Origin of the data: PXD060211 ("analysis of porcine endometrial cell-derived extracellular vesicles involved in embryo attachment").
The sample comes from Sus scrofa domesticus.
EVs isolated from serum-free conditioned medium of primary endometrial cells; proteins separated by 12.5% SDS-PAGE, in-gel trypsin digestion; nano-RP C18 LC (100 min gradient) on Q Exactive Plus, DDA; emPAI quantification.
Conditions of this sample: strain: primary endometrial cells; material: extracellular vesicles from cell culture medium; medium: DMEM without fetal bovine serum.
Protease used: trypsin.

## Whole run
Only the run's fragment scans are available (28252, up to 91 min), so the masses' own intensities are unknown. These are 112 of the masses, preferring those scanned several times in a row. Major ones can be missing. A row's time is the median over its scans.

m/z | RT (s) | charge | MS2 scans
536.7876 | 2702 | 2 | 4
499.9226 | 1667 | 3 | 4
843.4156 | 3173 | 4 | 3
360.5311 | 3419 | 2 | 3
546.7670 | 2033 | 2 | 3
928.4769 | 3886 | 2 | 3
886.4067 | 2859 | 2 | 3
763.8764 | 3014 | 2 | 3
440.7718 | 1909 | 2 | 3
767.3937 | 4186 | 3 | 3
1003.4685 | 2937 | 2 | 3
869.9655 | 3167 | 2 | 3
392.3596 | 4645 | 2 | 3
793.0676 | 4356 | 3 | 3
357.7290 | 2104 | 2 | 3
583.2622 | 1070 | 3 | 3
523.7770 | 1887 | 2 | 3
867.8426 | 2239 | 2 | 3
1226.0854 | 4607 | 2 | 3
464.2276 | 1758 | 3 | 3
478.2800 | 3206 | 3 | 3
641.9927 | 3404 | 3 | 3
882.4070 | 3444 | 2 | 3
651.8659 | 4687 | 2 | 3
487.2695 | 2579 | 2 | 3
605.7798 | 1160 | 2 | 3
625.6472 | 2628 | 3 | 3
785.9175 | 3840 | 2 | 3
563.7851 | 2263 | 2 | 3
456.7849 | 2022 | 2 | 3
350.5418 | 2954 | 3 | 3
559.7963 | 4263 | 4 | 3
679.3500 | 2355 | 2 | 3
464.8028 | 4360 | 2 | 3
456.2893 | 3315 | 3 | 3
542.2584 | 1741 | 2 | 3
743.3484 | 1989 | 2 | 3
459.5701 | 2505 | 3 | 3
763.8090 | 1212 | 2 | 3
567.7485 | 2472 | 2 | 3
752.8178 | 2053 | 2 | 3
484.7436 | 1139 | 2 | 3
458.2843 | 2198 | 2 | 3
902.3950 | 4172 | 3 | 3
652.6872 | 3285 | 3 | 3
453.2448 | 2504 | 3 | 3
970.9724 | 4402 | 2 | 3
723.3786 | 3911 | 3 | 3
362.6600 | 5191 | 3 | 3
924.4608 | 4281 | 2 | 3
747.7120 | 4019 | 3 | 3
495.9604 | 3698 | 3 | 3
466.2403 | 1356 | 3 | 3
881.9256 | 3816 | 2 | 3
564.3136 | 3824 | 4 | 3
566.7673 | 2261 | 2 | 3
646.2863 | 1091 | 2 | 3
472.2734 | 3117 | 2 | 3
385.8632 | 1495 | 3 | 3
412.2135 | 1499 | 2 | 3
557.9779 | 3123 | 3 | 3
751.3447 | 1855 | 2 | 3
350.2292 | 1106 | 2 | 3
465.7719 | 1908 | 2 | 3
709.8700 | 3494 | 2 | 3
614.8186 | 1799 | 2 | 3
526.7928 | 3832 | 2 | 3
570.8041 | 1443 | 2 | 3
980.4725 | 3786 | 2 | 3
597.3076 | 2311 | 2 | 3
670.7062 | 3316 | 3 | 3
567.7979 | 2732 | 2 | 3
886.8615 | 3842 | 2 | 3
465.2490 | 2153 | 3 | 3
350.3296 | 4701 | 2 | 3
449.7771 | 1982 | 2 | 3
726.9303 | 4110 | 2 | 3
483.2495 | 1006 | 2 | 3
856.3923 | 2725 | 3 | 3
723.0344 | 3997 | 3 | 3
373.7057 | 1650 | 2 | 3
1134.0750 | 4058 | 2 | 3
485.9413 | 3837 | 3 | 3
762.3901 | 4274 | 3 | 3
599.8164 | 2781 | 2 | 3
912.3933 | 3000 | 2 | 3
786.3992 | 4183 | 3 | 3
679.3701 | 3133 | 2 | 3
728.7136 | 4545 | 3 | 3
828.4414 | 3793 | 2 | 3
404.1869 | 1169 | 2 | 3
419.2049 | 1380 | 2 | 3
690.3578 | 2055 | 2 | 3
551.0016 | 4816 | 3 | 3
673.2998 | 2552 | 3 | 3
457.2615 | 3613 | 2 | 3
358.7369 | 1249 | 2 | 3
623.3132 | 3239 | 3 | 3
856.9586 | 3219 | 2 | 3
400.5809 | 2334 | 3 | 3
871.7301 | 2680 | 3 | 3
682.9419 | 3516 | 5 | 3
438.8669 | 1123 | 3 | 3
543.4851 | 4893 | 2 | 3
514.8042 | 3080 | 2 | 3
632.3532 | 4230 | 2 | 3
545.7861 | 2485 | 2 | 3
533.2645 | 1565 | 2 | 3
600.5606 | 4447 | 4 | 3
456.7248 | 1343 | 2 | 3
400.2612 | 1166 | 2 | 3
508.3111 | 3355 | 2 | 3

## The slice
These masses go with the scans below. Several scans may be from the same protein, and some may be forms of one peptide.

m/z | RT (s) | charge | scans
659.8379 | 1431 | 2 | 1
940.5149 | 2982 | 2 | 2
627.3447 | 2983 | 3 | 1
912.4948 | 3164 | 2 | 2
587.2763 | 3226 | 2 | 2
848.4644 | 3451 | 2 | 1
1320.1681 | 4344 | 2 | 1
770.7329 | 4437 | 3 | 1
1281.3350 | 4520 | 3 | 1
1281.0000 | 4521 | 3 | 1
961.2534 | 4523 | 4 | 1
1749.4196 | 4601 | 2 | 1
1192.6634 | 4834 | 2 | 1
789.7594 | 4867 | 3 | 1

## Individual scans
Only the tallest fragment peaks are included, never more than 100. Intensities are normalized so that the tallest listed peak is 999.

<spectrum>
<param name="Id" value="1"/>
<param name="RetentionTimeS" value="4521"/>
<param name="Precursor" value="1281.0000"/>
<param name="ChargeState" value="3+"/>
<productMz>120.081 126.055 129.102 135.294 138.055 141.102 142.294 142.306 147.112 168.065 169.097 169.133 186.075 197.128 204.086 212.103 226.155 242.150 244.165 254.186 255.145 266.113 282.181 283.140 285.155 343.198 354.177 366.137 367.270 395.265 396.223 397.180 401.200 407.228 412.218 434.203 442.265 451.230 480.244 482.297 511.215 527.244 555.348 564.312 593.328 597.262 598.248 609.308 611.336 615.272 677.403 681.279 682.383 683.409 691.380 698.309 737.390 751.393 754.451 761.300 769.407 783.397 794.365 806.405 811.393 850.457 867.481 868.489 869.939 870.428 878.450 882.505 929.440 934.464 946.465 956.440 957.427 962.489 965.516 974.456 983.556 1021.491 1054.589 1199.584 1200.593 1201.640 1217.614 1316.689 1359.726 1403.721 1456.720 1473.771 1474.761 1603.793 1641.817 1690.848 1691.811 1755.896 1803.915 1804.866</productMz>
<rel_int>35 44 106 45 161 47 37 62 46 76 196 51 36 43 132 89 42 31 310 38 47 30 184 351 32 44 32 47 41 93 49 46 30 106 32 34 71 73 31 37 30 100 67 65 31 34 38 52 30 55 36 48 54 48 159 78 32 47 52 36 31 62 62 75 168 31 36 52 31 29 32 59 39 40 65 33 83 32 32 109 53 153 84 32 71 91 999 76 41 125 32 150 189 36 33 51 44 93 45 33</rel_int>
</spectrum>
Interpreted peaks:
  147.112 y1+
  244.165 y2+
  407.228 y3+
  691.380 y6+
  806.405 y7+
  934.464 y8+
  1021.491 y9+
  1217.614 y11+
  609.308 y11++
  1316.689 y12+
  1403.721 y13+
  1474.761 y14+
  1603.793 y15+
  1690.848 y16+
  1803.915 y17+
  343.198 b3+
  442.265 b4+
  555.348 b5+
  683.409 b6+
  754.451 b7+
  882.505 b8+
  983.556 b9+
  1054.589 b10+
  1201.640 b11+
  1359.726 b13+
  1473.771 b14+
  737.390 b14++
  1755.896 b17+
  878.450 b17++
  962.489 b19++
  129.102 y1-H2O+
  226.155 y2-H2O+
  1200.593 y11-NH3+
  869.939 b17-NH3++
  141.102 int PA-CO
  169.097 int PA
  169.133 int VP-CO
  197.128 int VP
  212.103 int NP
  242.150 int IQ
  282.181 int PAI
  283.140 int ANP
  285.155 int GNL
  354.177 int ANPA
  395.265 int PAIL
  396.223 int NPAI
  397.180 int NPAN
  401.200 int LSEA
  412.218 int PVSQ
  451.230 int PANPA
  482.297 int PAILS
  527.244 int PVSQD
  564.312 int PANPAI
  611.336 int PAILSE
  120.081 F immonium
Top hit: VDKVIQAQTAFSANPANPAILSEASVPVSQDGNLYPK selected as M+1
Confidence: secure, 99%
Other possibilities: none close

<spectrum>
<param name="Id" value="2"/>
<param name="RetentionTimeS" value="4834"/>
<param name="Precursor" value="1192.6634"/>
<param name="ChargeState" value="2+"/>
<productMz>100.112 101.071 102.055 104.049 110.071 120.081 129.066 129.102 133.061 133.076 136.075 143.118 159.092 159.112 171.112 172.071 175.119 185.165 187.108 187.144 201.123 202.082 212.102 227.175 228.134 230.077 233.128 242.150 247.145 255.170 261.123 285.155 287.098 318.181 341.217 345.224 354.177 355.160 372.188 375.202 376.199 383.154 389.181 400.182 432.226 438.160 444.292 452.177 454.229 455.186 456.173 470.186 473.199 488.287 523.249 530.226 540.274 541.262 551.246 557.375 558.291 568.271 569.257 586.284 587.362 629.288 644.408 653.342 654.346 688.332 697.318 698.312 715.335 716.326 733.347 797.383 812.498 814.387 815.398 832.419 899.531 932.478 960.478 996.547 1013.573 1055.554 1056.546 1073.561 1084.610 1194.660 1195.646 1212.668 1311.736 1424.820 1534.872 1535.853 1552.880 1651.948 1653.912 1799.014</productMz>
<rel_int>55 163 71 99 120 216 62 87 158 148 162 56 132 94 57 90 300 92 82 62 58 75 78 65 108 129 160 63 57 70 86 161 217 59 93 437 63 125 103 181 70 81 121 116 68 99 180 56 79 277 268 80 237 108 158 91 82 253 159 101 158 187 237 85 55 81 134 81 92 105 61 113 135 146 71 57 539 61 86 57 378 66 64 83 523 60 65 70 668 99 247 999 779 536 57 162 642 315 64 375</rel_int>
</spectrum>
Interpreted peaks:
  175.119 y1+
  345.224 y3+
  444.292 y4+
  557.375 y5+
  644.408 y6+
  812.498 y8+
  899.531 y9+
  1013.573 y10+
  1084.610 y11+
  1212.668 y12+
  1311.736 y13+
  1424.820 y14+
  1552.880 y15+
  1651.948 y16+
  1799.014 y17+
  187.108 b2+
  473.199 b5+
  586.284 b6+
  733.347 b7+
  832.419 b8+
  960.478 b9+
  1073.561 b10+
  996.547 y10-NH3+
  1194.660 y12-H2O+
  1195.646 y12-NH3+
  1534.872 y15-H2O+
  1535.853 y15-NH3+
  455.186 b5-H2O+
  456.173 b5-NH3+
  568.271 b6-H2O+
  569.257 b6-NH3+
  715.335 b7-H2O+
  716.326 b7-NH3+
  815.398 b8-NH3+
  1055.554 b10-H2O+
  159.112 a2+
  558.291 a6+
  932.478 a9+
  143.118 int GI-CO
  171.112 int GI
  172.071 int NG
  201.123 int SL
  202.082 int NS
  228.134 int VQ
  230.077 int DN
  242.150 int QL
  247.145 int FV
  285.155 int NGI
  287.098 int DNG
  318.181 int GIF
  341.217 int VQL
  375.202 int FVQ
  400.182 int DNGI
  432.226 int NGIF
  488.287 int IFVQ
  101.071 Q immonium
  120.081 F immonium
Top hit: SVDNGIFVQLVQANSPASLVGLR
Confidence: probable, 90%
Other possibilities: none close

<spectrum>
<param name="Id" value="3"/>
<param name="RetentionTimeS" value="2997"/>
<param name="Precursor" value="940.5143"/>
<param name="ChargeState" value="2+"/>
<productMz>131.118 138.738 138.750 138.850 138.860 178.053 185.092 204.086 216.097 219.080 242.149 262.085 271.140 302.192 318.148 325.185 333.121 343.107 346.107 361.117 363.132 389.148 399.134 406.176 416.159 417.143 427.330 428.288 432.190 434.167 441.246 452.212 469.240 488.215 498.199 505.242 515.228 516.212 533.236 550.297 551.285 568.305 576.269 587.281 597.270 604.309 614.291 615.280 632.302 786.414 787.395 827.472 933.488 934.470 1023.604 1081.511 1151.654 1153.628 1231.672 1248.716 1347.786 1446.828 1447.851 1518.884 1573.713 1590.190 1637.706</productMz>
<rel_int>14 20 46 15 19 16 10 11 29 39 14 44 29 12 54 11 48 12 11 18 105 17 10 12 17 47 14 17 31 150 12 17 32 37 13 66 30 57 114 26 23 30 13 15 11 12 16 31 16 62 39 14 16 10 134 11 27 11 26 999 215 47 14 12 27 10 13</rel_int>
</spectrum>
Interpreted peaks:
  827.472 y8+
  1023.604 y10+
  1151.654 y12+
  1248.716 y13+
  1347.786 y14+
  1446.828 y15+
  216.097 b2+
  363.132 b3+
  434.167 b4+
  533.236 b5+
  632.302 b6+
  185.092 y2-H2O+
  1231.672 y13-NH3+
  346.107 b3-NH3+
  416.159 b4-H2O+
  417.143 b4-NH3+
  469.240 b5-CH4SO+
  515.228 b5-H2O+
  516.212 b5-NH3+
  568.305 b6-CH4SO+
  614.291 b6-H2O+
  615.280 b6-NH3+
  406.176 a4+
  505.242 a5+
  604.309 a6+
  219.080 int M[Oxidation]A
  262.085 int NM[Oxidation]
  318.148 int M[Oxidation]AV
  325.185 int PVQ
  333.121 int NM[Oxidation]A
  432.190 int NM[Oxidation]AV
  550.297 int PGAPVQ
Top hit: TNM[Oxidation]AVVPGAPVQGLVARPS
Confidence: probable, 90%
Other possibilities: none close

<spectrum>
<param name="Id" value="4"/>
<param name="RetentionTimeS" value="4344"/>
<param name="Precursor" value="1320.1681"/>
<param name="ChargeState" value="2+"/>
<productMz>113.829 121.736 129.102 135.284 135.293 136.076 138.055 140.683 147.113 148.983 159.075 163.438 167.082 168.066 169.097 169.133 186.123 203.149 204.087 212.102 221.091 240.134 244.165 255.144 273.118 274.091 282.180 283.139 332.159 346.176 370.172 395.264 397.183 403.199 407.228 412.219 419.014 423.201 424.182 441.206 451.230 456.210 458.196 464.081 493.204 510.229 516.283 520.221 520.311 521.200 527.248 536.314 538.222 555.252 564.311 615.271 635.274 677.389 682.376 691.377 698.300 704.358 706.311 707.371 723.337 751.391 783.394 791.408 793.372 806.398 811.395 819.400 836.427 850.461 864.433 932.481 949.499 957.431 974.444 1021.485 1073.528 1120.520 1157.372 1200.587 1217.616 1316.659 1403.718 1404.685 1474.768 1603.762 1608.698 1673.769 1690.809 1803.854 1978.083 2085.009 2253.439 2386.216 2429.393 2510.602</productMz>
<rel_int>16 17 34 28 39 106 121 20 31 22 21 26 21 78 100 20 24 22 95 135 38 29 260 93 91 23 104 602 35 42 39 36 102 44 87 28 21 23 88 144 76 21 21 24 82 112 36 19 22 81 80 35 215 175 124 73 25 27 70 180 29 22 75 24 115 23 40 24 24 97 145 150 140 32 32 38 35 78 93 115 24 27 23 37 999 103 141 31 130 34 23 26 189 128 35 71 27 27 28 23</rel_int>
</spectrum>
Interpreted peaks:
  147.113 y1+
  244.165 y2+
  407.228 y3+
  520.311 y4+
  691.377 y6+
  806.398 y7+
  1021.485 y9+
  1217.616 y11+
  1316.659 y12+
  1403.718 y13+
  1474.768 y14+
  1690.809 y16+
  159.075 b2+
  273.118 b3+
  370.172 b4+
  441.206 b5+
  555.252 b6+
  723.337 b8+
  836.427 b9+
  949.499 b10+
  129.102 y1-H2O+
  1200.587 y11-NH3+
  1673.769 y16-NH3+
  423.201 b5-H2O+
  424.182 b5-NH3+
  538.222 b6-NH3+
  635.274 b7-NH3+
  706.311 b8-NH3+
  819.400 b9-NH3+
  932.481 b10-NH3+
  1404.685 b15-H2O+
  169.097 int PA
  212.102 int NP
  282.180 int PAI
  283.139 int ANP
  395.264 int PAIL
  397.183 int NPAN
  412.219 int PVSQ
  451.230 int PANPA
  527.248 int PVSQD
  564.311 int PANPAI
  136.076 Y immonium
Top hit: SANPANPAILSEASVPVSQDGNLYPK
Confidence: secure, 99%
Other possibilities: none close

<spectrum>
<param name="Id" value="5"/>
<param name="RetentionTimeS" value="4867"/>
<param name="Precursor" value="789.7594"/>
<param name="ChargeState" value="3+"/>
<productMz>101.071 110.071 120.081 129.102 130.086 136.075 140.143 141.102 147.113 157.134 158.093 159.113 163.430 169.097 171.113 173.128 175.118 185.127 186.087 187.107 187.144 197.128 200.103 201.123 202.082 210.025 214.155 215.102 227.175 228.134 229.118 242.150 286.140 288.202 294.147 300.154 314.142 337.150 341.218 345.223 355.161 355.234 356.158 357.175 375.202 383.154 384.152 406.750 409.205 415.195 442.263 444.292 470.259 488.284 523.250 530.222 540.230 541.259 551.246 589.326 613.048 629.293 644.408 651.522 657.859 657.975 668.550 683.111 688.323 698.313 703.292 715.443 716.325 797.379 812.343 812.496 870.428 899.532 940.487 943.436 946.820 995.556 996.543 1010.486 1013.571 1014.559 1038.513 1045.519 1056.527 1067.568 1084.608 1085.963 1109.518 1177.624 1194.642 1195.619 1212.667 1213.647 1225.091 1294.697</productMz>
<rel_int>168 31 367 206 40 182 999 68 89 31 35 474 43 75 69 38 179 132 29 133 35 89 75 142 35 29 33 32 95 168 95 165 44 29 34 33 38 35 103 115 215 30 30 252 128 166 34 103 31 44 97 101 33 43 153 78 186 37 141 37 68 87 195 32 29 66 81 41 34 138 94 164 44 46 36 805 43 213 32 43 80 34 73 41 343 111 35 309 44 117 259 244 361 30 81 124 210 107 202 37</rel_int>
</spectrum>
Relative to scan 2, this peptide measures about 17.06 Da lighter. The peaks in common include scan 2's y3+, y4+, y6+, y8+, y9+, y10+, y11+ and y12+. Moved by the same mass: scan 2's b10+ to 1056.527.
Interpreted peaks:
  175.118 y1+
  288.202 y2+
  345.223 y3+
  444.292 y4+
  644.408 y6+
  715.443 y7+
  812.496 y8+
  406.750 y8++
  899.532 y9+
  1013.571 y10+
  1084.608 y11+
  1212.667 y12+
  187.107 b2+
  716.325 b7+
  1056.527 b10+
  158.093 y1-NH3+
  995.556 y10-H2O+
  996.543 y10-NH3+
  1294.697 y13-NH3+
  169.097 b2-H2O+
  551.246 b6-H2O+
  698.313 b7-H2O+
  797.379 b8-H2O+
  1038.513 b10-H2O+
  159.113 a2+
  341.218 int VQL
  375.202 int FVQ
  383.154 int DN[Ammonia-loss]GI
  415.195 int N[Ammonia-loss]GIF
  488.284 int IFVQ
  101.071 Q immonium
  120.081 F immonium
Top hit: SVDN[Ammonia-loss]GIFVQLVQANSPASLVGLR
Confidence: favoured, 70%
Other possibilities: none close

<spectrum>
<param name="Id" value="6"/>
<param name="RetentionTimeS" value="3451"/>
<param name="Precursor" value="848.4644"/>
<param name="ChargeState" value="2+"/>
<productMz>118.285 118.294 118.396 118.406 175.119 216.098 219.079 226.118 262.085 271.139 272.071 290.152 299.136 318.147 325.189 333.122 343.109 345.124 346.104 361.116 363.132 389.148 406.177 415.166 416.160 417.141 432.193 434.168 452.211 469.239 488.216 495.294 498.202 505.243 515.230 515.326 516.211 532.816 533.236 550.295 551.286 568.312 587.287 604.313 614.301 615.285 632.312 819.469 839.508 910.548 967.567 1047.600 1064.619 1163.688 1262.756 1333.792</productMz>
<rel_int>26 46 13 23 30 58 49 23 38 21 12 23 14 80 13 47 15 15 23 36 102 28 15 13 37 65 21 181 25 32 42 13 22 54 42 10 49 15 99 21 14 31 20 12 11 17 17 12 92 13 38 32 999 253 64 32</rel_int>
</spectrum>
Against scan 3, this peptide measures about 184.10 Da lighter. Shared peaks include scan 3's b2+, b3+, b4+, b5+ and b6+. Moved by the same mass: that scan's y10+ to 839.508 (y8+ here), y12+ to 967.567 (y10+ here), y13+ to 1064.619 (y11+ here), y14+ to 1163.688 (y12+ here), y15+ to 1262.756 (y13+ here).
Interpreted peaks:
  175.119 y1+
  515.326 y5+
  839.508 y8+
  910.548 y9+
  967.567 y10+
  1064.619 y11+
  532.816 y11++
  1163.688 y12+
  1262.756 y13+
  1333.792 y14+
  216.098 b2+
  363.132 b3+
  434.168 b4+
  533.236 b5+
  632.312 b6+
  1047.600 y11-NH3+
  299.136 b3-CH4SO+
  345.124 b3-H2O+
  346.104 b3-NH3+
  416.160 b4-H2O+
  417.141 b4-NH3+
  469.239 b5-CH4SO+
  515.230 b5-H2O+
  516.211 b5-NH3+
  568.312 b6-CH4SO+
  614.301 b6-H2O+
  615.285 b6-NH3+
  406.177 a4+
  505.243 a5+
  604.313 a6+
  219.079 int M[Oxidation]A
  226.118 int PGA
  262.085 int NM[Oxidation]
  318.147 int M[Oxidation]AV
  325.189 int PVQ
  333.122 int NM[Oxidation]A
  432.193 int NM[Oxidation]AV
  495.294 int PVQGL
  550.295 int PGAPVQ
Top hit: TNM[Oxidation]AVVPGAPVQGLVAR
Confidence: secure, 99%
Other possibilities: none close

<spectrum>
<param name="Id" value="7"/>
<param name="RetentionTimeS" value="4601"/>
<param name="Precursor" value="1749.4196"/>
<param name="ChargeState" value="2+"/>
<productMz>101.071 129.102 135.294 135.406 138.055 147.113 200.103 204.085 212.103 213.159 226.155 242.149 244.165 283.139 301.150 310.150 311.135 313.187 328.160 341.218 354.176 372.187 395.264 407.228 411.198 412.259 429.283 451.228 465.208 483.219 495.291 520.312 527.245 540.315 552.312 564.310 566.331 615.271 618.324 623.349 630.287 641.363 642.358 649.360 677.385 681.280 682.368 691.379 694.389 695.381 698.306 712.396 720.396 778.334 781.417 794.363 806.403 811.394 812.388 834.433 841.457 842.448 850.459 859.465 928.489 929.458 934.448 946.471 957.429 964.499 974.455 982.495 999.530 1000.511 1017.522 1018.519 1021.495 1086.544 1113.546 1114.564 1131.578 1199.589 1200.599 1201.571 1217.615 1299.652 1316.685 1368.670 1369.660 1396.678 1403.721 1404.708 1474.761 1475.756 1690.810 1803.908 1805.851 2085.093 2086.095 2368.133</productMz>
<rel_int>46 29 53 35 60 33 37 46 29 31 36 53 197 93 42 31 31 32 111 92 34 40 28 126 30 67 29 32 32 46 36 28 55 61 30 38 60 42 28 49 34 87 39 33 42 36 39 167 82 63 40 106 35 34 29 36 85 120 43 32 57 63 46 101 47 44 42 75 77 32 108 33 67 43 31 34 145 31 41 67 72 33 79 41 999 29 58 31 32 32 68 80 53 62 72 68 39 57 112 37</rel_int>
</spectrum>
Against scan 4, the neutral mass is about 858.50 Da heavier. Recurring here: that scan's y6+, y7+, y9+, y11+, y12+, y13+, y14+ and y16+.
Interpreted peaks:
  147.113 y1+
  244.165 y2+
  407.228 y3+
  520.312 y4+
  691.379 y6+
  806.403 y7+
  1021.495 y9+
  1217.615 y11+
  1316.685 y12+
  1403.721 y13+
  1474.761 y14+
  1690.810 y16+
  1803.908 y17+
  2085.093 y20+
  213.159 b2+
  341.218 b3+
  412.259 b4+
  540.315 b5+
  641.363 b6+
  712.396 b7+
  859.465 b8+
  1017.522 b10+
  1131.578 b11+
  1299.652 b13+
  129.102 y1-H2O+
  226.155 y2-H2O+
  1199.589 y11-H2O+
  1200.599 y11-NH3+
  623.349 b6-H2O+
  694.389 b7-H2O+
  695.381 b7-NH3+
  841.457 b8-H2O+
  842.448 b8-NH3+
  928.489 b9-H2O+
  999.530 b10-H2O+
  1000.511 b10-NH3+
  1114.564 b11-NH3+
  1396.678 b14-NH3+
  200.103 int QA
  212.103 int NP
  242.149 int IQ
  283.139 int ANP
  301.150 int AQT
  313.187 int IQA
  328.160 int QAQ
  354.176 int ANPA
  372.187 int AQTA
  395.264 int PAIL
  451.228 int PANPA
  527.245 int PVSQD
  564.310 int PANPAI
  101.071 Q immonium
  1018.519 b10+ isotope
  1475.756 y14+ isotope
  2086.095 y20+ isotope
Top hit: VIQAQTAFSANPANPAILSEASVPVSQDGNLYPK
Confidence: probable, 90%
Other possibilities: none close

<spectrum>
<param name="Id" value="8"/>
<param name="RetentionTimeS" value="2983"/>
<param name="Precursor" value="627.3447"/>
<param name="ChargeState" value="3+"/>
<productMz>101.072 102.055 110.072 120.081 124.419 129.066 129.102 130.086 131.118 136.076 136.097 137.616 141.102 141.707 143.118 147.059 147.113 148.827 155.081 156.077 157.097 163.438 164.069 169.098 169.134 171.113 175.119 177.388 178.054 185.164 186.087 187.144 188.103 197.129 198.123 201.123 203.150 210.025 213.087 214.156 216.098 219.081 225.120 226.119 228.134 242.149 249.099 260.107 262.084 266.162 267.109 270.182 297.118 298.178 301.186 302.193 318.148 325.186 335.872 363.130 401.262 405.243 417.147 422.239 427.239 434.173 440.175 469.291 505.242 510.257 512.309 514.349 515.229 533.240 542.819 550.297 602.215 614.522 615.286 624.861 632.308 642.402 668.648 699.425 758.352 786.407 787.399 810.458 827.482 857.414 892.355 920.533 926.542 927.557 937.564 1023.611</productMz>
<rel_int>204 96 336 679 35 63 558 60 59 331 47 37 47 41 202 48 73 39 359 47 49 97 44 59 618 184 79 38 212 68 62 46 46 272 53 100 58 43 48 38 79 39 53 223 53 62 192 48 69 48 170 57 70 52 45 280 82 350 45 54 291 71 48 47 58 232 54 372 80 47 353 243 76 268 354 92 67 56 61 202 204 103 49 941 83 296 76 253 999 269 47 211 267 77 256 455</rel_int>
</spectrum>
The same neutral mass as scan 3, at another charge and at about the same time. Shared peaks include that scan's b2+, b3+, b4+, b5+, b6+, y8+ and y10+.
Interpreted peaks:
  642.402 y6+
  699.425 y7+
  827.482 y8+
  926.542 y9+
  1023.611 y10+
  512.309 y10++
  624.861 y13++
  216.098 b2+
  363.130 b3+
  434.173 b4+
  533.240 b5+
  632.308 b6+
  857.414 b9+
  810.458 y8-NH3+
  405.243 y8-H2O++
  417.147 b4-NH3+
  515.229 b5-H2O+
  615.286 b6-NH3+
  188.103 a2+
  226.119 int PGA
  270.182 int AVV
  318.148 int M[Oxidation]AV
  325.186 int PVQ
  422.239 int PGAPV
  550.297 int PGAPVQ
  101.072 Q immonium
Top hit: TNM[Oxidation]AVVPGAPVQGLVARPS
Confidence: secure, 99%
Other possibilities: none close

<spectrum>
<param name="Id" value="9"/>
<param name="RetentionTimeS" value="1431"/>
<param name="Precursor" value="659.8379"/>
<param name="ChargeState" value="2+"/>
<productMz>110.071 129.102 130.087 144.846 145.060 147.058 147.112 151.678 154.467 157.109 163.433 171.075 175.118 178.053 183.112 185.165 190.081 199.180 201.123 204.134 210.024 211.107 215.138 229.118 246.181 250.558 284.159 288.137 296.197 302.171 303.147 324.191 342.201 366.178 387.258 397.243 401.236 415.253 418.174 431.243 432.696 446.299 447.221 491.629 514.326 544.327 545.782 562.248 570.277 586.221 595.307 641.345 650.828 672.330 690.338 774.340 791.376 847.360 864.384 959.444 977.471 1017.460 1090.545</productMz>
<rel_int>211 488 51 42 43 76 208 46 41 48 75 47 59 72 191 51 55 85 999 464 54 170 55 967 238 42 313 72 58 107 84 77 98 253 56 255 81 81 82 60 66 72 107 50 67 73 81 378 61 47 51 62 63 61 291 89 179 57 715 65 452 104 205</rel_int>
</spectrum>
Interpreted peaks:
  147.112 y1+
  204.134 y2+
  447.221 y4+
  562.248 y5+
  690.338 y6+
  864.384 y7+
  432.696 y7++
  977.471 y8+
  1090.545 y9+
  545.782 y9++
  595.307 y10++
  229.118 b2+
  342.201 b3+
  129.102 y1-H2O+
  130.087 y1-NH3+
  672.330 y6-H2O+
  847.360 y7-NH3+
  211.107 b2-H2O+
  324.191 b3-H2O+
  201.123 a2+
  650.828 parent-H2O++
  288.137 int LC[+71.0371]
  303.147 int C[+71.0371]K
  418.174 int C[+71.0371]KD
Top hit: EVILC[+71.0371]KDQDGK
Confidence: probable, 90%
Other possibilities: none close

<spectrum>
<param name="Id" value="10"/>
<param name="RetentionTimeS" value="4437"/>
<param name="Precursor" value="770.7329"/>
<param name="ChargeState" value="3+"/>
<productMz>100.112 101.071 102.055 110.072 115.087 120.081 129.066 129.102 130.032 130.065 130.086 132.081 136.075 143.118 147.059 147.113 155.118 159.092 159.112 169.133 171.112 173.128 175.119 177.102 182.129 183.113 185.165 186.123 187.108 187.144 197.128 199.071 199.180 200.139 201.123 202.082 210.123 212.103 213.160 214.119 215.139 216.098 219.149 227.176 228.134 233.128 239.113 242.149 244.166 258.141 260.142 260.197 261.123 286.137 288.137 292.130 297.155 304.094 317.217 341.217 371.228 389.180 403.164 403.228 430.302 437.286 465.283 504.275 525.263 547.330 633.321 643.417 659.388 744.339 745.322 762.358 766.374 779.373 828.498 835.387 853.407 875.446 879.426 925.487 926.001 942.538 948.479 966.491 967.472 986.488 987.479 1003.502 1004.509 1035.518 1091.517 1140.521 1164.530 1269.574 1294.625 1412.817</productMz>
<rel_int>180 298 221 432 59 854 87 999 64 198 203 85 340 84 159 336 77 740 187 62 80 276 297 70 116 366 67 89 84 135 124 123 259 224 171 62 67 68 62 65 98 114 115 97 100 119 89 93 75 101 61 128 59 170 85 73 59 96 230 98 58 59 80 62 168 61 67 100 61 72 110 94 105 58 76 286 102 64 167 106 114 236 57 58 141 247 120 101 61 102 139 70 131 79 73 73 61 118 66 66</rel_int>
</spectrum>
Interpreted peaks:
  147.113 y1+
  260.197 y2+
  317.217 y3+
  159.112 y3++
  430.302 y4+
  643.417 y6+
  828.498 y8+
  942.538 y9+
  286.137 b3+
  766.374 b7+
  853.407 b8+
  966.491 b9+
  1140.521 b10+
  1269.574 b11+
  129.102 y1-H2O+
  130.086 y1-NH3+
  1004.509 y18-NH3++
  835.387 b8-H2O+
  948.479 b9-H2O+
  258.141 a3+
  403.164 int C[+71.0371]EV
  101.071 Q immonium
  102.055 E immonium
  110.072 H immonium
Top hit: N[+0.9840]GLLTEHSIC[+71.0371]EVNGQNVIGLK
Confidence: probable, 90%
Other possibilities: none close

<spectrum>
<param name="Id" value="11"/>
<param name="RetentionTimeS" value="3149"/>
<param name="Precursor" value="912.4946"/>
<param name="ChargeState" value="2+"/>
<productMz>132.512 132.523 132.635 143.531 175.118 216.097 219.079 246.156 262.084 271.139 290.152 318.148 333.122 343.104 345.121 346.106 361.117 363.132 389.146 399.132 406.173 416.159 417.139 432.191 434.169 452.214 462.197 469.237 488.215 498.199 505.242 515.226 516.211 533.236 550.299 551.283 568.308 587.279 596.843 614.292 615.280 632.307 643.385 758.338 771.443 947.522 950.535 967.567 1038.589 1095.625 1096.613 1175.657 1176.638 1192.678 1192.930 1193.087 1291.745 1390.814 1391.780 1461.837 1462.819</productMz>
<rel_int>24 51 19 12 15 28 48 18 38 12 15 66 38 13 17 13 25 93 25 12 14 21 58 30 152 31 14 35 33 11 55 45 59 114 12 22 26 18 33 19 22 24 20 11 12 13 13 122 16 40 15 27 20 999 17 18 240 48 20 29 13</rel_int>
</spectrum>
Interpreted peaks:
  175.118 y1+
  246.156 y2+
  643.385 y6+
  771.443 y7+
  967.567 y9+
  1095.625 y11+
  1192.678 y12+
  596.843 y12++
  1291.745 y13+
  1390.814 y14+
  1461.837 y15+
  216.097 b2+
  363.132 b3+
  434.169 b4+
  533.236 b5+
  632.307 b6+
  950.535 y9-NH3+
  1175.657 y12-NH3+
  345.121 b3-H2O+
  346.106 b3-NH3+
  416.159 b4-H2O+
  417.139 b4-NH3+
  469.237 b5-CH4SO+
  515.226 b5-H2O+
  516.211 b5-NH3+
  568.308 b6-CH4SO+
  614.292 b6-H2O+
  615.280 b6-NH3+
  406.173 a4+
  505.242 a5+
  219.079 int M[Oxidation]A
  262.084 int NM[Oxidation]
  318.148 int M[Oxidation]AV
  333.122 int NM[Oxidation]A
  432.191 int NM[Oxidation]AV
  550.299 int PGAPVQ
Top hit: TNM[Oxidation]AVVPGAPVQGQLVAR
Confidence: secure, 99%
Other possibilities: none close

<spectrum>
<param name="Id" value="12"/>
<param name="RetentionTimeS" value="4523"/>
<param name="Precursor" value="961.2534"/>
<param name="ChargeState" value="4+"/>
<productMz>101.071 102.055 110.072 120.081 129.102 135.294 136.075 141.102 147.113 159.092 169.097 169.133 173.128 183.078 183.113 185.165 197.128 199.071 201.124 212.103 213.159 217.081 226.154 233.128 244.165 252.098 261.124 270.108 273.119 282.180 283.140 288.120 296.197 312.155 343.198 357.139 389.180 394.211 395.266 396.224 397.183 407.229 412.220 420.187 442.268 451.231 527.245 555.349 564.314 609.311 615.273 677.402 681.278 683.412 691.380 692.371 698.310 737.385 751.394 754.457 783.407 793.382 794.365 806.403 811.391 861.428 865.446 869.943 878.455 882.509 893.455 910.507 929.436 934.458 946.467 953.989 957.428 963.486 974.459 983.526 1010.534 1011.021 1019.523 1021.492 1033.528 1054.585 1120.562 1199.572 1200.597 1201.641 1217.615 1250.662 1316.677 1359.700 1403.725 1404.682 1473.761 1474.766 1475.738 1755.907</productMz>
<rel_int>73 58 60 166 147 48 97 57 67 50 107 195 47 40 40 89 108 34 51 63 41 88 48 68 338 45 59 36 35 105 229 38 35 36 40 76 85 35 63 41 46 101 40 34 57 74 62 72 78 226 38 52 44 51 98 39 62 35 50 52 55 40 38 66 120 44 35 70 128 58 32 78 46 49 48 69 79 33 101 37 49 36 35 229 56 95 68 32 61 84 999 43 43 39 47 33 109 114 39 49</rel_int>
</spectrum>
Interpreted peaks:
  147.113 y1+
  244.165 y2+
  407.229 y3+
  691.380 y6+
  806.403 y7+
  934.458 y8+
  1021.492 y9+
  1120.562 y10+
  1217.615 y11+
  609.311 y11++
  1316.677 y12+
  1403.725 y13+
  1474.766 y14+
  343.198 b3+
  442.268 b4+
  555.349 b5+
  683.412 b6+
  754.457 b7+
  882.509 b8+
  1054.585 b10+
  1201.641 b11+
  1359.700 b13+
  1473.761 b14+
  737.385 b14++
  1755.907 b17+
  878.455 b17++
  129.102 y1-H2O+
  226.154 y2-H2O+
  1200.597 y11-NH3+
  793.382 y15-H2O++
  893.455 y17-H2O++
  869.943 b17-NH3++
  953.989 b19-NH3++
  1010.534 b20-NH3++
  141.102 int PA-CO
  169.097 int PA
  169.133 int VP-CO
  173.128 int LS-CO
  183.113 int LS-H2O
  185.165 int VI-CO
  197.128 int VP
  199.071 int SE-H2O
  201.124 int LS
  212.103 int NP
  213.159 int VI
  217.081 int SE
  233.128 int YP-CO
  261.124 int YP
  270.108 int SEA-H2O
  273.119 int SAN
  282.180 int PAI
  283.140 int ANP
  288.120 int SEA
  296.197 int VPV
  395.266 int PAIL
  396.224 int NPAI
  397.183 int NPAN
  412.220 int PVSQ
  420.187 int FSAN
  451.231 int PANPA
  527.245 int PVSQD
  564.314 int PANPAI
  101.071 Q immonium
  102.055 E immonium
  120.081 F immonium
  136.075 Y immonium
Top hit: VDKVIQAQTAFSANPANPAILSEASVPVSQDGNLYPK selected as M+2
Confidence: secure, 99%
Other possibilities: none close

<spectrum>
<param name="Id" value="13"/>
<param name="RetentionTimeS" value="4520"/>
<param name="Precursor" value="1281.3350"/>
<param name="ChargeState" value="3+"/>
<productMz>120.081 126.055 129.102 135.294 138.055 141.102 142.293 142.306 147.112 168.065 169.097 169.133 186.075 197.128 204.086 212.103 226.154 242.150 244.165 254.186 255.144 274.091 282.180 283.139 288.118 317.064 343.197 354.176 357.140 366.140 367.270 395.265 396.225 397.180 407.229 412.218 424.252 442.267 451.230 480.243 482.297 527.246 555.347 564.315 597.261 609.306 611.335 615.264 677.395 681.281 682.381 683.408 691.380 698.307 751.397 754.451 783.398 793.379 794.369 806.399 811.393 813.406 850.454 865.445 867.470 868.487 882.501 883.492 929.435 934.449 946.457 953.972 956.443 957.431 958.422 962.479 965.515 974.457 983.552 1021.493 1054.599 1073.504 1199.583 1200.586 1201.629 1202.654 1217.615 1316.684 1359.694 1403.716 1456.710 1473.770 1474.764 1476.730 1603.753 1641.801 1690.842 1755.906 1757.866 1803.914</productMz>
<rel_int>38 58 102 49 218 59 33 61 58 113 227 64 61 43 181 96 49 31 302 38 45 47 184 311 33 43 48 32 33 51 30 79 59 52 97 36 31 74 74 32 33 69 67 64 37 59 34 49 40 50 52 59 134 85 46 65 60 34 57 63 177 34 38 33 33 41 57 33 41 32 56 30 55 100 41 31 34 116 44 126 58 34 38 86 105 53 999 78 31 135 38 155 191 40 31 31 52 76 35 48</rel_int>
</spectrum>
Interpreted peaks:
  147.112 y1+
  244.165 y2+
  407.229 y3+
  691.380 y6+
  806.399 y7+
  934.449 y8+
  1021.493 y9+
  1217.615 y11+
  609.306 y11++
  1316.684 y12+
  1403.716 y13+
  1474.764 y14+
  1690.842 y16+
  1803.914 y17+
  343.197 b3+
  442.267 b4+
  555.347 b5+
  683.408 b6+
  754.451 b7+
  882.501 b8+
  983.552 b9+
  1054.599 b10+
  1473.770 b14+
  1755.906 b17+
  129.102 y1-H2O+
  226.154 y2-H2O+
  1200.586 y11-NH3+
  424.252 b4-H2O+
  953.972 b19-NH3++
  141.102 int PA-CO
  169.097 int PA
  169.133 int VP-CO
  197.128 int VP
  212.103 int NP
  242.150 int IQ
  282.180 int PAI
  283.139 int ANP
  288.118 int SEA
  354.176 int ANPA
  395.265 int PAIL
  396.225 int NPAI
  397.180 int NPAN
  412.218 int PVSQ
  451.230 int PANPA
  482.297 int PAILS
  527.246 int PVSQD
  564.315 int PANPAI
  120.081 F immonium
Top hit: VDKVIQAQTAFSANPANPAILSEASVPVSQDGNLYPK selected as M+2
Confidence: secure, 98%
Other possibilities: none close

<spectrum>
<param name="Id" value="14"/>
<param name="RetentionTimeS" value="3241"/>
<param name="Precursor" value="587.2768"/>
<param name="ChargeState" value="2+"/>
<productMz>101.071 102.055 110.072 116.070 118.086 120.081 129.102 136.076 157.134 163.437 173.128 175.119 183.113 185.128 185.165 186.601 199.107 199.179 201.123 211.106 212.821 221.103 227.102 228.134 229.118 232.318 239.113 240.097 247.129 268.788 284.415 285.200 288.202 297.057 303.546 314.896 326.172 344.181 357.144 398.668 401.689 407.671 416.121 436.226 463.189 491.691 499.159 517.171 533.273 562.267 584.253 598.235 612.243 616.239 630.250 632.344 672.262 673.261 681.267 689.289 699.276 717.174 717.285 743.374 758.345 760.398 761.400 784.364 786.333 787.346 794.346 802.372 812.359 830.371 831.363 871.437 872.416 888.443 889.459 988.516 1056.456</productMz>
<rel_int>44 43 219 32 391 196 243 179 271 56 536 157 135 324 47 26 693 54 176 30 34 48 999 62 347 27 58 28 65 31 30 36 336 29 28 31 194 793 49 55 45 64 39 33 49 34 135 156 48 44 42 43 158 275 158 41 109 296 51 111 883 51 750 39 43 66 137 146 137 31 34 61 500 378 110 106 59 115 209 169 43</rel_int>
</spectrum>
Interpreted peaks:
  118.086 y1+
  247.129 y2+
  344.181 y3+
  201.123 b2+
  463.189 b4+
  616.239 b5+
  717.285 b6+
  830.371 b7+
  229.118 y2-H2O+
  326.172 y3-H2O+
  183.113 b2-H2O+
  699.276 b6-H2O+
  812.359 b7-H2O+
  173.128 a2+
  689.289 a6+
  802.372 a7+
  199.107 int PE-CO
  227.102 int PE
  416.121 int M[Oxidation]DH[Oxidation]
  517.171 int M[Oxidation]DH[Oxidation]T
  102.055 E immonium
  110.072 H immonium
Top hit: SLM[Oxidation]DH[Oxidation]TIPEV
Confidence: probable, 90%
Other possibilities: none close

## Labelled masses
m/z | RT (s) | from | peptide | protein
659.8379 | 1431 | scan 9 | EVILC[+71.0371]KDQDGK | SDCBP
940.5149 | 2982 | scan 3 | TNM[Oxidation]AVVPGAPVQGLVARPS | SDCBP
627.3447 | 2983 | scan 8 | TNM[Oxidation]AVVPGAPVQGLVARPS | SDCBP
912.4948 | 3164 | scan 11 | TNM[Oxidation]AVVPGAPVQGQLVAR | a variant or close relative of SDCBP
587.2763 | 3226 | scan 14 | SLM[Oxidation]DH[Oxidation]TIPEV | SDCBP
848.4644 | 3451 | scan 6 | TNM[Oxidation]AVVPGAPVQGLVAR | SDCBP
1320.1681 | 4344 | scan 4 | SANPANPAILSEASVPVSQDGNLYPK | SDCBP
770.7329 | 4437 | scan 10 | N[+0.9840]GLLTEHSIC[+71.0371]EVNGQNVIGLK | SDCBP
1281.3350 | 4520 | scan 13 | VDKVIQAQTAFSANPANPAILSEASVPVSQDGNLYPK selected as M+2 | SDCBP
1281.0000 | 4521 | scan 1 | VDKVIQAQTAFSANPANPAILSEASVPVSQDGNLYPK selected as M+1 | SDCBP
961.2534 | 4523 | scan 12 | VDKVIQAQTAFSANPANPAILSEASVPVSQDGNLYPK selected as M+2 | SDCBP
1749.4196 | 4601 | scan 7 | VIQAQTAFSANPANPAILSEASVPVSQDGNLYPK | SDCBP
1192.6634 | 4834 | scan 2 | SVDNGIFVQLVQANSPASLVGLR | SDCBP
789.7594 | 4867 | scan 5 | SVDN[Ammonia-loss]GIFVQLVQANSPASLVGLR (uncertain) | SDCBP, if the peptide is right

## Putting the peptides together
- Scans 1, 2, 3, 4, 6, 7, 8, 9, 10, 11, 12, 13 and 14: 10 peptides of Syndecan binding protein (SDCBP, A0A4X1SNY0) or of its close relatives. Scan 5 may belong here too.